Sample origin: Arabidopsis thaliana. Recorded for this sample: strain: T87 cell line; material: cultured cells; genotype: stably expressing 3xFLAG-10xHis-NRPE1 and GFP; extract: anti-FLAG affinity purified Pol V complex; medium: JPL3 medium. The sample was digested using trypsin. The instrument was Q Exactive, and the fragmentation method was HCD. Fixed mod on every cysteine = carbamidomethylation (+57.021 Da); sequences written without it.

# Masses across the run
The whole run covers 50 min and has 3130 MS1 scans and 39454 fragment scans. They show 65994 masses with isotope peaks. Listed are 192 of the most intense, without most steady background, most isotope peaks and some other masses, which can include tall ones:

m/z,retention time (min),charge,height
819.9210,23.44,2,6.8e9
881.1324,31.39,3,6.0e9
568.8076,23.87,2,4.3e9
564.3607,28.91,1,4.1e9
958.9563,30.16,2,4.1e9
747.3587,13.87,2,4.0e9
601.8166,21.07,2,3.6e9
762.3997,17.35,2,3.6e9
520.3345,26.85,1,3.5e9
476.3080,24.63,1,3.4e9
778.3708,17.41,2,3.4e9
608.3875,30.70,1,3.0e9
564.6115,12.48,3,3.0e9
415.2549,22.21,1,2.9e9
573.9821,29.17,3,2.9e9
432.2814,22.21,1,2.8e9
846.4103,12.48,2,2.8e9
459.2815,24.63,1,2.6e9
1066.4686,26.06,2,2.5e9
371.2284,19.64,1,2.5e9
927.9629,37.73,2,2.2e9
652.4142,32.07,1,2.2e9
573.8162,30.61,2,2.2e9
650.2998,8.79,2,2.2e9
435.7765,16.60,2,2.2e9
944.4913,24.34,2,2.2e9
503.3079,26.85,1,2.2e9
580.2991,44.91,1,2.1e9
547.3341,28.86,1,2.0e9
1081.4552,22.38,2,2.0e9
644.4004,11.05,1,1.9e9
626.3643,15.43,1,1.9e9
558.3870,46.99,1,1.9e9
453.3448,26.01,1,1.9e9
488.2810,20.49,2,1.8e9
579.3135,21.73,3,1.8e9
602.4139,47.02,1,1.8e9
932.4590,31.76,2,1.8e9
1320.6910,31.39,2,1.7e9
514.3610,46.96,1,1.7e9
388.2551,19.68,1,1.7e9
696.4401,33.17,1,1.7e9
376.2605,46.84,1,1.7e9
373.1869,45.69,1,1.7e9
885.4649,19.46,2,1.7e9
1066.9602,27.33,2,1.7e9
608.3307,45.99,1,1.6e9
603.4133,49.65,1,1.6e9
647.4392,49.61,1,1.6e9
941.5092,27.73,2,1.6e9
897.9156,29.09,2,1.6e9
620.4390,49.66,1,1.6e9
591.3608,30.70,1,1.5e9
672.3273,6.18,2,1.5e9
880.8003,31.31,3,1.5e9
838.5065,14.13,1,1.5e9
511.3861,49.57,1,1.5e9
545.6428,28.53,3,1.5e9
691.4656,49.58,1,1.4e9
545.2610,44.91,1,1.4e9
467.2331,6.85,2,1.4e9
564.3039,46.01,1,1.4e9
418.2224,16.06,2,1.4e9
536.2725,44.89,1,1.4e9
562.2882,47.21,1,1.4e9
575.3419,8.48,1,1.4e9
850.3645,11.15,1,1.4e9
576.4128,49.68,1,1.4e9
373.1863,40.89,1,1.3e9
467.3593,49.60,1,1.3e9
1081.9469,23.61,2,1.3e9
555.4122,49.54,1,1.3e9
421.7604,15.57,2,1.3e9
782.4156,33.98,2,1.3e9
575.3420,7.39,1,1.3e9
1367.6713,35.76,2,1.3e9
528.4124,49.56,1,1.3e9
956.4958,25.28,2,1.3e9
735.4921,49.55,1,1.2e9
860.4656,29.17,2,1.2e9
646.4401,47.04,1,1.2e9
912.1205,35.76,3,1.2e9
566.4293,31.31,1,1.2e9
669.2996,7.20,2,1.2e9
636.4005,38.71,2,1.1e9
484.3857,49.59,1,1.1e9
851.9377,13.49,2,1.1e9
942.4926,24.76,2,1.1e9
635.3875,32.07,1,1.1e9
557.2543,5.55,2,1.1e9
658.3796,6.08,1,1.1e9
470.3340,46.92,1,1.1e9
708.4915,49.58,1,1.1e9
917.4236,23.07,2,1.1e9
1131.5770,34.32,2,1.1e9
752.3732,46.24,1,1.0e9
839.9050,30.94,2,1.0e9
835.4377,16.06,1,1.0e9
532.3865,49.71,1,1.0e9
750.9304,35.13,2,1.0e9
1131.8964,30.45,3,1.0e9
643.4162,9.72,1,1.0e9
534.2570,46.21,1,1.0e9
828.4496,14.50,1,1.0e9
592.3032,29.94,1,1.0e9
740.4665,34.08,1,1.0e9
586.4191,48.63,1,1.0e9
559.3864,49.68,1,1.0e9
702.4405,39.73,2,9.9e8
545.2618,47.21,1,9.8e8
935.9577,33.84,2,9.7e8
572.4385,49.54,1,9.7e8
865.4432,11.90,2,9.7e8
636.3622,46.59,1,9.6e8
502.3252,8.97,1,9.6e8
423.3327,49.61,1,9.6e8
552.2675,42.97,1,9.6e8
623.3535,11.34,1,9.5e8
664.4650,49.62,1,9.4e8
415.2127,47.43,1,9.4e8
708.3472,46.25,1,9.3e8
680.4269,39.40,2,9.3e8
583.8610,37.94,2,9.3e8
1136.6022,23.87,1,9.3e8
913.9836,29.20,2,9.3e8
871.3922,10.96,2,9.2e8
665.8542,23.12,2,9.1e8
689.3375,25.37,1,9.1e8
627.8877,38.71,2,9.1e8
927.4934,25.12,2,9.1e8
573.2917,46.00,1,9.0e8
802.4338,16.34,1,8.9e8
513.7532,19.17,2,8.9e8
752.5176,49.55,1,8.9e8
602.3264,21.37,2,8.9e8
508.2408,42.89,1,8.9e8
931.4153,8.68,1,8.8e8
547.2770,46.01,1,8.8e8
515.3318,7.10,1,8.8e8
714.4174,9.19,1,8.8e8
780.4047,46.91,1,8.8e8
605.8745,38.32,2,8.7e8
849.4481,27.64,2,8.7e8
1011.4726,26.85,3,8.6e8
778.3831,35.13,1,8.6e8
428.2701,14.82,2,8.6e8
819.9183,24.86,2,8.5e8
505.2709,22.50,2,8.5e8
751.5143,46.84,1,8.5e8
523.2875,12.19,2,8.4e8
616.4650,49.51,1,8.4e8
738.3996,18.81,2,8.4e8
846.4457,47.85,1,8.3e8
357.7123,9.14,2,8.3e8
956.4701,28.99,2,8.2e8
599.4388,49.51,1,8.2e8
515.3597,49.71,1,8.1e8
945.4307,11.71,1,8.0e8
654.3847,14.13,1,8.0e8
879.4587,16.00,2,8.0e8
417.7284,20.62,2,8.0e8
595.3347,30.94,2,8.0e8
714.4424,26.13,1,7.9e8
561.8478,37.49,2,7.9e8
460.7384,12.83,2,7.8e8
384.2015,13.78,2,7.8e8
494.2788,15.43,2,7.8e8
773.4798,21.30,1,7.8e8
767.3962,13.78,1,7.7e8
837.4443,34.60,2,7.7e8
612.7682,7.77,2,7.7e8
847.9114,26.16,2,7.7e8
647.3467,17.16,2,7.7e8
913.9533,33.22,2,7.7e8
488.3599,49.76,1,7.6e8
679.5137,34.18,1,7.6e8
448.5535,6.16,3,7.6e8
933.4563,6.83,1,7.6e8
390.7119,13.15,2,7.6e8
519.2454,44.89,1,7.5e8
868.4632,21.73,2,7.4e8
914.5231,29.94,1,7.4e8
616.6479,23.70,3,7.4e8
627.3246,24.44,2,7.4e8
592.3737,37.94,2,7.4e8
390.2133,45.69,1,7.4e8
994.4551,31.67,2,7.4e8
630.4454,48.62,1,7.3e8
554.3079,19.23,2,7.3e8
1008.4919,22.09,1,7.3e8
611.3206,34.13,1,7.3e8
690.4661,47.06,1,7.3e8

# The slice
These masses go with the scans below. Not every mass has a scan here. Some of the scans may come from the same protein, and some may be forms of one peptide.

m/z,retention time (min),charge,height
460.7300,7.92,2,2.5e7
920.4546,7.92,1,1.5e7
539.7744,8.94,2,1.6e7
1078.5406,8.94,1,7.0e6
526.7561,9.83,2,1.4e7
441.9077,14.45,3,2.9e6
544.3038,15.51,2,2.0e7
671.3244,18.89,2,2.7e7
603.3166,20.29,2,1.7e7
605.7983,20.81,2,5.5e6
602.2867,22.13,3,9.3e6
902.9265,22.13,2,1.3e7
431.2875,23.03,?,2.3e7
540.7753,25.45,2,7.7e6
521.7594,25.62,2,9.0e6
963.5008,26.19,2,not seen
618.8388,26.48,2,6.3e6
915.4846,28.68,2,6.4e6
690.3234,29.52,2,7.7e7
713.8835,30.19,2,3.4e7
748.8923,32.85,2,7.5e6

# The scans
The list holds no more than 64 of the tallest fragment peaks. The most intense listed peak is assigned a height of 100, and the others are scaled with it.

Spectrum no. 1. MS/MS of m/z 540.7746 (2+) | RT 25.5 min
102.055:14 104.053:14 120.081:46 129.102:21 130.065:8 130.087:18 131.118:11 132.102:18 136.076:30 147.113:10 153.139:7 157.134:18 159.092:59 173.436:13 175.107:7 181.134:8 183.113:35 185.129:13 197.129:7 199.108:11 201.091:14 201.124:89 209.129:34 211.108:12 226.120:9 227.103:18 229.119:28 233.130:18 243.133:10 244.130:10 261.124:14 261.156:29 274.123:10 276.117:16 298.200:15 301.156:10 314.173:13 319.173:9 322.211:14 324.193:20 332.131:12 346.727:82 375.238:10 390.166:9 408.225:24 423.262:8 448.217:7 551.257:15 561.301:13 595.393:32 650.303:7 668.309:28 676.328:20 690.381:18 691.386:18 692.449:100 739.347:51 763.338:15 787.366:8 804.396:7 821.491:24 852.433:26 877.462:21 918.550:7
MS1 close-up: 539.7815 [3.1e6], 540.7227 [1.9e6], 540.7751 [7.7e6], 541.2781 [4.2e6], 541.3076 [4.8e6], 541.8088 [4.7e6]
Sequence: EVLAEMFNK
Estimated confidence: 0.99
Protein: Vesicle-associated protein 1-3 (PVA13, Q84WW5)
Ions assigned: 102.06: a1, 104.05: imm. M, 120.08: imm. F, 129.10: y1-H2O, 130.09: y1-NH3, 147.11: y1, 201.12: a2, 211.11: b2-H2O, 229.12: b2, 244.13: y2-NH3, 261.16: y2, 314.17: internal LAE, 324.19: b3-H2O, 332.13: internal AEM, 408.23: y3, 650.30: y5-H2O, 668.31: y5, 739.35: y6, 852.43: y7

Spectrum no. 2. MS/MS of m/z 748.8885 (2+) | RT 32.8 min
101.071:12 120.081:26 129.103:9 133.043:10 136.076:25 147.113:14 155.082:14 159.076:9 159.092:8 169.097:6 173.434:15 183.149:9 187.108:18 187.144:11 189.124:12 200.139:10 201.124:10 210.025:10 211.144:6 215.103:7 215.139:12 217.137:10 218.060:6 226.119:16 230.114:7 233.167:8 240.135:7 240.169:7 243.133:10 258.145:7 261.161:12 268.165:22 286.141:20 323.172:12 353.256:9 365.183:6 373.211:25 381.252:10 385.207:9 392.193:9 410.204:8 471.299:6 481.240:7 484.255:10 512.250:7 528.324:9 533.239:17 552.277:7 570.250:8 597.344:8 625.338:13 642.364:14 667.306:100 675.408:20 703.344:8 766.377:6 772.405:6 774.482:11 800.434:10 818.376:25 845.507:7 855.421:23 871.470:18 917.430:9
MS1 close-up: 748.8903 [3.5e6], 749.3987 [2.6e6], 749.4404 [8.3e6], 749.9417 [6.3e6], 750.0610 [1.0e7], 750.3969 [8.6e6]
Sequence: GPIIFNPPQSAADVA
Estimated confidence: 0.65
Protein: Uroporphyrinogen decarboxylase 2, chloroplastic (HEME2, O22886), if the peptide is right
Ions assigned: 101.07: imm. Q, 120.08: imm. F, 155.08: b2, 189.12: y2, 230.11: internal SAA, 240.17: a3, 268.17: b3, 286.14: y3-H2O, 323.17: internal PPQ, 353.26: a4, 381.25: b4, 410.20: internal PPQS, 471.30: internal PIIF, 481.24: internal PPQSA, 528.32: b5, 552.28: internal PPQSAA, 570.25: internal PQSAAD, 625.34: b6-NH3, 642.36: b6, 855.42: y9

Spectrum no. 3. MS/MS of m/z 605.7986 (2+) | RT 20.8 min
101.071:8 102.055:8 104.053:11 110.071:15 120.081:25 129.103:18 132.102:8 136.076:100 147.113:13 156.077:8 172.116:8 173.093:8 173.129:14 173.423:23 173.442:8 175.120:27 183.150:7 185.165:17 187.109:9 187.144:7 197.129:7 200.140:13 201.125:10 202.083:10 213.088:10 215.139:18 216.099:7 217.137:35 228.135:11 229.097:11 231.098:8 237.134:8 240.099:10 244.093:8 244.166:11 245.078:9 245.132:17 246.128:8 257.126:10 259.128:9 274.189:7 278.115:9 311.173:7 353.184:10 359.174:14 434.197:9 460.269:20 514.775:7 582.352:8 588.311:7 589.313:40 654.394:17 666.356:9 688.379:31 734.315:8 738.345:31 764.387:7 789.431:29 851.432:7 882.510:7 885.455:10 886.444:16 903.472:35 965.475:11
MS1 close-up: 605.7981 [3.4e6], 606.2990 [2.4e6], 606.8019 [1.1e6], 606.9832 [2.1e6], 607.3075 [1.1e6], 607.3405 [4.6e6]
Sequence: SGYNTVEWVR
Estimated confidence: 0.99
Protein: AP-2 complex subunit mu (AP2M, O23140)
Ions assigned: 102.06: imm. E, 136.08: imm. Y, 175.12: y1, 274.19: y2, 460.27: y3, 589.31: y4, 688.38: y5, 789.43: y6, 885.46: y7-H2O, 886.44: y7-NH3, 903.47: y7

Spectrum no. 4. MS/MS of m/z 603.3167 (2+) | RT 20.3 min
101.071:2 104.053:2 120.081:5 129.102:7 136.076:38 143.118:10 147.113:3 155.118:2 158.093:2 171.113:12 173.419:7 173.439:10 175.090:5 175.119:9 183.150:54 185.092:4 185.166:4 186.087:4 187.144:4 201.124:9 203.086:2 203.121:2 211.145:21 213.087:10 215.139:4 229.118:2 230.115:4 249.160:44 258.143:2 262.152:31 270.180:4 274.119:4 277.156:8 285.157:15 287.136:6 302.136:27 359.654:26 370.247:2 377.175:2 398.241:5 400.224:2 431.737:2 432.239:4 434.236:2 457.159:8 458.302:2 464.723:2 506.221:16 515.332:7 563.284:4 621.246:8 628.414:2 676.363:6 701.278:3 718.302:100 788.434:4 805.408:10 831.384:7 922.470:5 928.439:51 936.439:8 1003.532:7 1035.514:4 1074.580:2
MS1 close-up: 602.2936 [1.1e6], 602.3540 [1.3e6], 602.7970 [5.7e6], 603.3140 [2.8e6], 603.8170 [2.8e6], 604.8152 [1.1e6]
Sequence: AVVMEIESATR
Estimated confidence: 0.90
Protein: hypothetical protein (AT9943_LOCUS8707, A0A7G2EDV1)
Ions assigned: 104.05: imm. M, 143.12: a2, 158.09: y1-NH3, 171.11: b2, 175.12: y1, 270.18: b3, 434.24: y4, 563.28: y5, 676.36: y6, 805.41: y7, 936.44: y8, 1035.51: y9

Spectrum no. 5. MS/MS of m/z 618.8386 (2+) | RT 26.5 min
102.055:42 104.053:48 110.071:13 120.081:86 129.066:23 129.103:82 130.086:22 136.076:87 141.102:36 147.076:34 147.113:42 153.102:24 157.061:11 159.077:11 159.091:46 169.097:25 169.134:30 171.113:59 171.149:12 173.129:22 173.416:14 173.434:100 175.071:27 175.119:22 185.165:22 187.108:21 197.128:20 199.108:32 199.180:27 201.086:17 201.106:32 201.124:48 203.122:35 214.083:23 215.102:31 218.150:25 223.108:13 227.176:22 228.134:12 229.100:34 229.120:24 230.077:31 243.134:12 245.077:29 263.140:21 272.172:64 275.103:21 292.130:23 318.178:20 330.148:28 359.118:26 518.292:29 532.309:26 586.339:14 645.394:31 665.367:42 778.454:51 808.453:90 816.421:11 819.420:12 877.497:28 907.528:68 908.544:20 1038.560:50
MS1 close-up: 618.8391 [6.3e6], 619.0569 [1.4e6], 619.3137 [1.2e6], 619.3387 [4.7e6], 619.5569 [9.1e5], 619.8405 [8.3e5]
Sequence: TPMVYLNSIAK
Estimated confidence: 0.99
Protein: Cysteine synthase, mitochondrial (OASC, Q43725)
Ions assigned: 104.05: imm. M, 129.10: y1-H2O, 130.09: y1-NH3, 136.08: imm. Y, 147.11: y1, 171.11: a2, 199.11: b2, 201.12: y2-NH3, 218.15: y2, 330.15: b3, 532.31: y5, 645.39: y6, 808.45: y7, 907.53: y8, 1038.56: y9

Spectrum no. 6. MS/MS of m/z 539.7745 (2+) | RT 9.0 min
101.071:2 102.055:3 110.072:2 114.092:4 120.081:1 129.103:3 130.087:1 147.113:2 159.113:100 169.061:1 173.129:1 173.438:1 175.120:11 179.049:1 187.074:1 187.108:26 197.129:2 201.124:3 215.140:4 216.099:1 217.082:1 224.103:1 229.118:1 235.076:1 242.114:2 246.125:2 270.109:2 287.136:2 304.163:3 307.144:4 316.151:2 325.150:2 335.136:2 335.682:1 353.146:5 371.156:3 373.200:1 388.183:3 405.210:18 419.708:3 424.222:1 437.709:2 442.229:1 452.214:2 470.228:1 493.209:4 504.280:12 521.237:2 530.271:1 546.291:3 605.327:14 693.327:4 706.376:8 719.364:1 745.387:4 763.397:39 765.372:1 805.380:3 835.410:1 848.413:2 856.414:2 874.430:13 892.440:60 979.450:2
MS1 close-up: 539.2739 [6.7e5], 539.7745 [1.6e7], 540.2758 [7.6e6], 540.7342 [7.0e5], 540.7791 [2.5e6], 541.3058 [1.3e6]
Sequence: SVEGTTVTER
Estimated confidence: 0.99
Protein: Uroporphyrinogen decarboxylase 2, chloroplastic (HEME2, O22886)
Ions assigned: 102.06: imm. E, 159.11: a2, 169.06: internal EG-H2O, 173.13: internal TV-CO, 175.12: y1, 187.07: internal EG, 187.11: b2, 201.12: internal TV, 229.12: internal VE, 287.14: y2-NH3, 304.16: y2, 316.15: b3, 373.20: y7-H2O++, 388.18: y3-NH3, 405.21: y3, 504.28: y4, 605.33: y5, 706.38: y6, 745.39: y7-H2O, 763.40: y7, 874.43: y8-H2O, 892.44: y8

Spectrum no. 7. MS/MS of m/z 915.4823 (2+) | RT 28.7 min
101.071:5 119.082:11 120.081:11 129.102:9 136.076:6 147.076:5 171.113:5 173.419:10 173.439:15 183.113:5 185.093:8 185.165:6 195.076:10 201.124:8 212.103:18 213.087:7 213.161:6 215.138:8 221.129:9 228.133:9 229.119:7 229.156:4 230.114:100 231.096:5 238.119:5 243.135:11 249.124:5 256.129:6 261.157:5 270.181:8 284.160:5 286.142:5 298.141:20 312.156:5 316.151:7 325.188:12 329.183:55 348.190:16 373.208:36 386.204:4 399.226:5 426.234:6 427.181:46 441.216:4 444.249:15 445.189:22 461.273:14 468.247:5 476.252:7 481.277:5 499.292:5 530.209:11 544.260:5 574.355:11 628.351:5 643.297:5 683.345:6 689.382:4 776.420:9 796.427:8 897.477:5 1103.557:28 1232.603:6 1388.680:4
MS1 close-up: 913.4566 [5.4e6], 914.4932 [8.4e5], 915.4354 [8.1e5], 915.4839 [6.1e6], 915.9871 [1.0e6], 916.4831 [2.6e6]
Sequence: TQVIGVEPTESDILSGGK
Estimated confidence: 0.99
Protein: Cysteine synthase, mitochondrial (OASC, Q43725)
Ions assigned: 101.07: imm. Q, 129.10: y1-H2O, 171.11: internal IG, 183.11: internal LS-H2O, 185.17: internal VI-CO, 201.12: internal LS, 212.10: b2-H2O, 213.09: b2-NH3, 213.16: internal VI, 228.13: internal QV, 229.12: internal VE, 230.11: b2, 231.10: internal TE, 261.16: y3, 270.18: internal VIG, 286.14: internal GVE, 298.14: internal SDI-H2O, 312.16: b3-NH3, 316.15: internal SDI, 329.18: b3, 348.19: y4, 399.23: internal IGVE, 444.25: y5-NH3, 461.27: y5, 481.28: b5-H2O, 499.29: b5, 530.21: internal PTESD, 574.36: y6, 643.30: internal PTESDI, 689.38: y7, 776.42: y8, 1103.56: y11, 1232.60: y12, 1388.68: y14

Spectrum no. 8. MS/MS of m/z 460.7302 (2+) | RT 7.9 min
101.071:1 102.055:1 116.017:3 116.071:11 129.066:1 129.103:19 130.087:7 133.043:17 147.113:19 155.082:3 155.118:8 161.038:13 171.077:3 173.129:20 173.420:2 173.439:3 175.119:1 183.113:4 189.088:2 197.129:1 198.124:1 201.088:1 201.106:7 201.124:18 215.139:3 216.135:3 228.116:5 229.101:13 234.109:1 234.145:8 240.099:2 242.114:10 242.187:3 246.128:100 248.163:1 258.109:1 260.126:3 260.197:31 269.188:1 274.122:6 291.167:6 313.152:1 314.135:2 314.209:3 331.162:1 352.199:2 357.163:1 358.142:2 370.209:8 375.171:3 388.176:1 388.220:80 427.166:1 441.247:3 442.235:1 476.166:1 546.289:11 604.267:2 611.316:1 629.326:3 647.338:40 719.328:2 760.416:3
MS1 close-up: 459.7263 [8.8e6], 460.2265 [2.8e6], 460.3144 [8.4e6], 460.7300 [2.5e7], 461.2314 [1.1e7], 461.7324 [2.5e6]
Sequence: CITSAPGSK
Estimated confidence: 0.99
Protein: Mitochondrial import inner membrane translocase subunit TIM8 (TIM8, Q9XGY4)
Ions assigned: 129.10: y1-H2O, 130.09: y1-NH3, 133.04: a1, 147.11: y1, 155.08: internal PG, 171.08: internal TS-H2O, 189.09: internal TS, 197.13: internal IT-H2O, 215.14: internal IT, 216.14: y2-H2O, 234.15: y2, 242.11: internal PGS, 246.13: a2, 260.13: internal TSA, 274.12: b2, 291.17: y3, 313.15: internal SAPG, 357.16: b3-H2O, 370.21: y4-H2O, 375.17: b3, 388.22: y4, 441.25: y5-H2O, 442.24: y5-NH3, 546.29: y6, 629.33: y7-H2O, 647.34: y7, 760.42: y8

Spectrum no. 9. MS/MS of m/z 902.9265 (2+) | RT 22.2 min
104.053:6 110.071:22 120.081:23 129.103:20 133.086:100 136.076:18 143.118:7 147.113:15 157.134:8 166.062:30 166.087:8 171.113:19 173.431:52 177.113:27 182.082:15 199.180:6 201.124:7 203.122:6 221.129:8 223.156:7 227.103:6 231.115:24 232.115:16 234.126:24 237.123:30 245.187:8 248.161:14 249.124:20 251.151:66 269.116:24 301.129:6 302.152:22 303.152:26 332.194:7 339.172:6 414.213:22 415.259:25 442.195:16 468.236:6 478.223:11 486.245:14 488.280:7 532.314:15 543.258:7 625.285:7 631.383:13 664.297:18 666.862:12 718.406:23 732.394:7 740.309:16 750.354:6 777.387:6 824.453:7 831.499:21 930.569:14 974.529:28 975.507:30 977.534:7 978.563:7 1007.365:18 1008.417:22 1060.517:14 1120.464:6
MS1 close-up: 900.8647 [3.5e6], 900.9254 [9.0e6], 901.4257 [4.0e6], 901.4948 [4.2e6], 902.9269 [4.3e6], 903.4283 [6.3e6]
Sequence: IHYETTGPEIWDDTK
Estimated confidence: 0.99
Protein: Cysteine synthase, mitochondrial (OASC, Q43725)
Ions assigned: 110.07: imm. H, 129.10: y1-H2O, 136.08: imm. Y, 147.11: y1, 223.16: a2, 248.16: y2, 251.15: b2, 414.21: b3, 543.26: b4, 664.30: y5, 777.39: y6

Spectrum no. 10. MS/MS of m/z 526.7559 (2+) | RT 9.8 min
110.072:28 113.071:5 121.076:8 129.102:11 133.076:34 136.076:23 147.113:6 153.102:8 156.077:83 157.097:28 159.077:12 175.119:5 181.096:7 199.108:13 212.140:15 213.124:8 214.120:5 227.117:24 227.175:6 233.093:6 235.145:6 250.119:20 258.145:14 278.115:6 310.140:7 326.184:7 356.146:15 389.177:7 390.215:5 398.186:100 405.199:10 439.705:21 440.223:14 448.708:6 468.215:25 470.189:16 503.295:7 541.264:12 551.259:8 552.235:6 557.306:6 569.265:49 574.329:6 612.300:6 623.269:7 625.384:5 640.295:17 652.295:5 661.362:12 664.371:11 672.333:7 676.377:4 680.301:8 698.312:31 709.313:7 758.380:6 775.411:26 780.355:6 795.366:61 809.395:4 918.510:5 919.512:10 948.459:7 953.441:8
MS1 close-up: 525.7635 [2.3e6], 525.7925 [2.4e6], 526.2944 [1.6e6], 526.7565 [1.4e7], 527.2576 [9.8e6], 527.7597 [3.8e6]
Sequence: VGTPEENVAH
Estimated confidence: 0.99
Protein: Uroporphyrinogen decarboxylase 2, chloroplastic (HEME2, O22886)
Ions assigned: 110.07: imm. H, 129.10: a2, 156.08: y1, 157.10: b2, 159.08: internal GT, 181.10: internal TP-H2O, 199.11: internal TP, 214.12: internal NV, 227.12: y2, 258.15: b3, 326.18: y3, 356.15: internal PEE, 389.18: y7-H2O++, 398.19: y7++, 439.71: y8-H2O++, 440.22: y4, 448.71: y8++, 468.22: y9-H2O++, 470.19: internal PEEN, 551.26: y5-H2O, 569.27: y5, 640.30: internal PEENVA, 680.30: y6-H2O, 698.31: y6, 709.31: b7-H2O, 795.37: y7, 953.44: y9

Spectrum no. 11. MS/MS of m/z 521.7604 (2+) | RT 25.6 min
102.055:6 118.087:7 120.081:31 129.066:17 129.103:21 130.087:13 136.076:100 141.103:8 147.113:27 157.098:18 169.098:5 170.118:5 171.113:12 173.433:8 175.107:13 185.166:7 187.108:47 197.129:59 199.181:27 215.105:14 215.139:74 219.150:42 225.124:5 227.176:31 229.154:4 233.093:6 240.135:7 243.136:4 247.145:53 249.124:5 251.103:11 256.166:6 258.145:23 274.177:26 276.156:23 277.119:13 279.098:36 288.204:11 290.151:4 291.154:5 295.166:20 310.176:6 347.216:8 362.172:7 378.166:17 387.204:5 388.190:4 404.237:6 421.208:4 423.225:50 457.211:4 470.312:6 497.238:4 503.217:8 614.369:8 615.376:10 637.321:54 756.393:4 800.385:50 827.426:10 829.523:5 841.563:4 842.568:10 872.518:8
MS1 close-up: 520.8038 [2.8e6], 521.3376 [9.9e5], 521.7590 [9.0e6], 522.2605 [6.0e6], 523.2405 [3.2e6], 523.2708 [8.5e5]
Sequence: EIYDVFEK
Estimated confidence: 0.98
Protein: hypothetical protein (AT9943_LOCUS16530, A0A7G2F229)
Ions assigned: 102.06: a1, 120.08: imm. F, 129.10: y1-H2O, 130.09: y1-NH3, 136.08: imm. Y, 147.11: y1, 187.11: internal DV-CO, 215.11: internal DV, 215.14: a2, 219.15: internal VF-CO, 225.12: b2-H2O, 243.14: b2, 247.15: internal VF, 249.12: internal FE-CO, 251.10: internal YD-CO, 258.15: y2-H2O, 276.16: y2, 277.12: internal FE, 279.10: internal YD, 362.17: internal DVF, 378.17: internal YDV, 388.19: b3-H2O, 423.23: y3, 503.22: b4-H2O, 637.32: y5, 800.39: y6

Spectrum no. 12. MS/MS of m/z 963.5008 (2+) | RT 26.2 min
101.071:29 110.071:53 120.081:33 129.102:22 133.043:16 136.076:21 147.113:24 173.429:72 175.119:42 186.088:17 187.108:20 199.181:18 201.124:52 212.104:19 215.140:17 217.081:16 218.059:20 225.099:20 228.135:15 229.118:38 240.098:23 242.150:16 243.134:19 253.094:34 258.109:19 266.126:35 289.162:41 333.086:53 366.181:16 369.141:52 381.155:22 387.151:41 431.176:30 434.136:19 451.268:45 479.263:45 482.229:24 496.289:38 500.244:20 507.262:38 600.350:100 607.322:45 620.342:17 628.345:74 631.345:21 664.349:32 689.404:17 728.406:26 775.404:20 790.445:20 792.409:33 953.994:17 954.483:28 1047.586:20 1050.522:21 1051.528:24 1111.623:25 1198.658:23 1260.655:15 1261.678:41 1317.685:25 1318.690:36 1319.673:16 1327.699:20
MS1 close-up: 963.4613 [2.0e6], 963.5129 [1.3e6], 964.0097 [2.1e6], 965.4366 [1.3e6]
Sequence: ILDHQGPLSSTFPIENR as its M+2 isotope
Estimated confidence: 0.90
Protein: NPL4-like protein 2 (At2g47970, O82264)
Ions assigned: 101.07: imm. Q, 110.07: imm. H, 120.08: imm. F, 175.12: y1, 199.18: a2, 289.16: y2, 366.18: internal LDH, 381.16: internal DHQ, 451.27: a4, 479.26: b4, 607.32: b5, 628.35: y5, 664.35: b6, 775.40: y6, 953.99: prec-NH3++, 1050.52: y9, 1051.53: y9 isotope, 1260.66: y11, 1317.69: y12, 1318.69: y12 isotope

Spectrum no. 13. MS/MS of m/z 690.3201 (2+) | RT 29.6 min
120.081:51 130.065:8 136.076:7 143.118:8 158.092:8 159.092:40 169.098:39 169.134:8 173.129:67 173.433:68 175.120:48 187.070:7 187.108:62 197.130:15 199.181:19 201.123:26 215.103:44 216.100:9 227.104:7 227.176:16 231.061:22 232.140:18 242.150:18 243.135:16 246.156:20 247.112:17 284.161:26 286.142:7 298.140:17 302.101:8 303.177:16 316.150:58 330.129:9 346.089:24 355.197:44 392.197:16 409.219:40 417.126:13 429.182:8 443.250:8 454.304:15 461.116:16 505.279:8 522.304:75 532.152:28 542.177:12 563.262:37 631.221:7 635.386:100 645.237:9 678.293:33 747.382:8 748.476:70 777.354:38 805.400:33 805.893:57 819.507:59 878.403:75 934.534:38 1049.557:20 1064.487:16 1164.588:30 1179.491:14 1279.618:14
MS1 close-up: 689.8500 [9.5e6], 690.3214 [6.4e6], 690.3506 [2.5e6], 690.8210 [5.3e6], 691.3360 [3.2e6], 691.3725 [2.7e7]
Sequence: SLDWTVDMAEGR
Estimated confidence: 0.99
Protein: Uroporphyrinogen decarboxylase 2, chloroplastic (HEME2, O22886)
Ions assigned: 158.09: y1-NH3, 159.09: imm. W, 173.13: a2, 175.12: y1, 201.12: b2, 232.14: y2, 298.14: b3-H2O, 316.15: b3, 563.26: y5, 678.29: y6, 777.35: y7, 878.40: y8, 1064.49: y9

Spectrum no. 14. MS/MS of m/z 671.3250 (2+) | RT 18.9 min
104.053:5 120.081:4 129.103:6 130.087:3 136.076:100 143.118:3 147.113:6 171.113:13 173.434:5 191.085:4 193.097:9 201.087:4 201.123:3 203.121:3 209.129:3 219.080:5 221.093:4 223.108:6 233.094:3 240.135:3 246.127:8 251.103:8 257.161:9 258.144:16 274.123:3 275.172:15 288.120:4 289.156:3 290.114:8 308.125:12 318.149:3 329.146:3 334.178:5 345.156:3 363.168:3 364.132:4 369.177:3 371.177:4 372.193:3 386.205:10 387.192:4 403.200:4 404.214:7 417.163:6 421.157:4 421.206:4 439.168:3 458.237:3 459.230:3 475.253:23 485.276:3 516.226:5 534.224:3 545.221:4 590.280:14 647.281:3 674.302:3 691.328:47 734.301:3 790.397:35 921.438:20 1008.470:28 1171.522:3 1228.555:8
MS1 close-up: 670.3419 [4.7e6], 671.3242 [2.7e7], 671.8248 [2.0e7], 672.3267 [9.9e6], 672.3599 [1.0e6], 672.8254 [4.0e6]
Sequence: IGYSMVTDAEQK
Estimated confidence: 0.99
Protein: Cysteine synthase, mitochondrial (OASC, Q43725)
Ions assigned: 104.05: imm. M, 129.10: y1-H2O, 130.09: y1-NH3, 136.08: imm. Y, 143.12: a2, 147.11: y1, 171.11: b2, 191.09: internal SM-CO, 193.10: internal GY-CO, 201.09: internal AE, 201.12: internal VT, 219.08: internal SM, 221.09: internal GY, 223.11: internal YS-CO, 233.09: internal YS-H2O, 251.10: internal YS, 257.16: y2-H2O, 258.14: y2-NH3, 275.17: y2, 288.12: internal TDA, 290.11: internal GYS-H2O, 308.13: internal GYS, 318.15: internal SMV, 329.15: internal AEQ, 334.18: b3, 386.21: y3-H2O, 387.19: y3-NH3, 403.20: b4-H2O, 404.21: y3, 417.16: internal TDAE, 421.21: b4, 439.17: internal GYSM, 475.25: y4, 590.28: y5, 674.30: y6-NH3, 691.33: y6, 790.40: y7, 921.44: y8, 1008.47: y9, 1228.56: y11

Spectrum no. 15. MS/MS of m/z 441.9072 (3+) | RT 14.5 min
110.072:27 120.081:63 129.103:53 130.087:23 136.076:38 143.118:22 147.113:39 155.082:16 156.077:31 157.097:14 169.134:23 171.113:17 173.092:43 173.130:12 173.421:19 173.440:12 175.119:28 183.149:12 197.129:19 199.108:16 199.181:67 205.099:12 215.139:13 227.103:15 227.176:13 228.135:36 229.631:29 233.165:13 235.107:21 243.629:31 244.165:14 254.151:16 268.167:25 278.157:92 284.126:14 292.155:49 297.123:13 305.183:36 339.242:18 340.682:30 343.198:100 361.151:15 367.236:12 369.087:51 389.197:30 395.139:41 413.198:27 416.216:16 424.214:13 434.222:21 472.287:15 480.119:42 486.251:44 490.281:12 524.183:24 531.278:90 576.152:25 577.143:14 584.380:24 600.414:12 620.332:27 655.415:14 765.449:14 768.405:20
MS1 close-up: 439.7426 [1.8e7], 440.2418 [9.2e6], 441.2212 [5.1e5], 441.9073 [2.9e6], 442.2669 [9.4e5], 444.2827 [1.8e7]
Sequence: TMRPPPLPEGTK
Estimated confidence: 0.99
Protein: DNA-(apurinic or apyrimidinic site) endonuclease, chloroplastic (ARP, P45951)
Ions assigned: 129.10: y1-H2O, 130.09: y1-NH3, 147.11: y1, 205.10: a2, 243.63: b4++, 284.13: internal PEG, 292.16: b5++, 305.18: y3, 340.68: b6++, 389.20: b3, 416.22: y4-H2O, 434.22: y4, 486.25: b4, 531.28: y5

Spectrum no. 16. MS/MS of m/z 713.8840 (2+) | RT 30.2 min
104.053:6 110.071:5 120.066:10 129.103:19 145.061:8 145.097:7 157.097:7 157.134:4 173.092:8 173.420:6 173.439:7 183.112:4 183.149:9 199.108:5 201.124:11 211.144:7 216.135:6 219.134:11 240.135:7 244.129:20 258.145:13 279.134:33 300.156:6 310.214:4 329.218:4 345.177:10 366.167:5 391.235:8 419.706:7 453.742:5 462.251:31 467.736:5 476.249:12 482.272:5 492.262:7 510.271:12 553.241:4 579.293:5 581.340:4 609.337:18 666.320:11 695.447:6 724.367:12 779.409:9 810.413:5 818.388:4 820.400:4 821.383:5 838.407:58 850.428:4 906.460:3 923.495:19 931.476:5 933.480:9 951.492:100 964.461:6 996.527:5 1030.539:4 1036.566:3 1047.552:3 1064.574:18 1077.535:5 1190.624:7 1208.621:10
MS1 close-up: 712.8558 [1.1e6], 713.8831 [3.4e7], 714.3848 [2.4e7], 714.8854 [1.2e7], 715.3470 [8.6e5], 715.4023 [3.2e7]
Sequence: TALSHVDNLISGVT
Estimated confidence: 0.99
Protein: Large ribosomal subunit protein uL6z/uL6y (RPL9B, P49209)
Ions assigned: 110.07: imm. H, 120.07: y1, 129.10: internal GV-CO, 145.06: internal SG, 145.10: a2, 157.10: internal GV, 173.09: b2, 201.12: y2-H2O, 219.13: y2, 244.13: internal SGV, 258.15: y3-H2O, 345.18: y4-H2O, 419.71: b8++, 467.74: b9-NH3++, 476.25: b9++, 482.27: a5, 492.26: b5-H2O, 510.27: b5, 581.34: a6, 609.34: b6, 724.37: b7, 810.41: a8, 820.40: b8-H2O, 821.38: b8-NH3, 838.41: b8, 923.50: a9, 933.48: b9-H2O, 951.49: b9, 1047.55: b10-NH3, 1064.57: b10, 1190.62: b12-H2O, 1208.62: b12

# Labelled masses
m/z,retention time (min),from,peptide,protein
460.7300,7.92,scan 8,CITSAPGSK,TIM8
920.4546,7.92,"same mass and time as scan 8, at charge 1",CITSAPGSK,TIM8
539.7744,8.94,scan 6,SVEGTTVTER,HEME2
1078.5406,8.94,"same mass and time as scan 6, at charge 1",SVEGTTVTER,HEME2
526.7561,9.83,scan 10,VGTPEENVAH,HEME2
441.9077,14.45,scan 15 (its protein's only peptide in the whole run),TMRPPPLPEGTK,ARP (rests on one peptide)
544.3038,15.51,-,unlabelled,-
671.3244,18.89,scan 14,IGYSMVTDAEQK,OASC
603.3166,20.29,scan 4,AVVMEIESATR,hypothetical protein (A0A7G2EDV1)
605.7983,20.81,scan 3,SGYNTVEWVR,AP2M
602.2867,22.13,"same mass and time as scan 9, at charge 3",IHYETTGPEIWDDTK,OASC
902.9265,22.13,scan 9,IHYETTGPEIWDDTK,OASC
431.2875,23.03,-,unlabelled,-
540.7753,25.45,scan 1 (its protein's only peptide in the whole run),EVLAEMFNK,PVA13 (rests on one peptide)
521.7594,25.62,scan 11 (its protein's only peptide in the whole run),EIYDVFEK,hypothetical protein (A0A7G2F229) (rests on one peptide)
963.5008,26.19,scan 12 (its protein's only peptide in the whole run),ILDHQGPLSSTFPIENR as its M+2 isotope,At2g47970 (rests on one peptide)
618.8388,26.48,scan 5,TPMVYLNSIAK,OASC
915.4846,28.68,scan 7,TQVIGVEPTESDILSGGK,OASC
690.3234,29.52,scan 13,SLDWTVDMAEGR,HEME2
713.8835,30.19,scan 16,TALSHVDNLISGVT,RPL9B
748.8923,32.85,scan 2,GPIIFNPPQSAADVA (uncertain),"HEME2, if the peptide is right"

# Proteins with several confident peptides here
- Scans 5, 7, 9 and 14: 4 peptides of Cysteine synthase, mitochondrial (OASC, Q43725). These scans cover residues 124-134, 157-168, 264-278 and 308-325 of its 430 residues.
- Scans 6, 10 and 13: 3 peptides of Uroporphyrinogen decarboxylase 2, chloroplastic (HEME2, O22886). These scans cover residues 37-46, 313-324 and 375-384 of its 394 residues. Scan 2 may belong here too.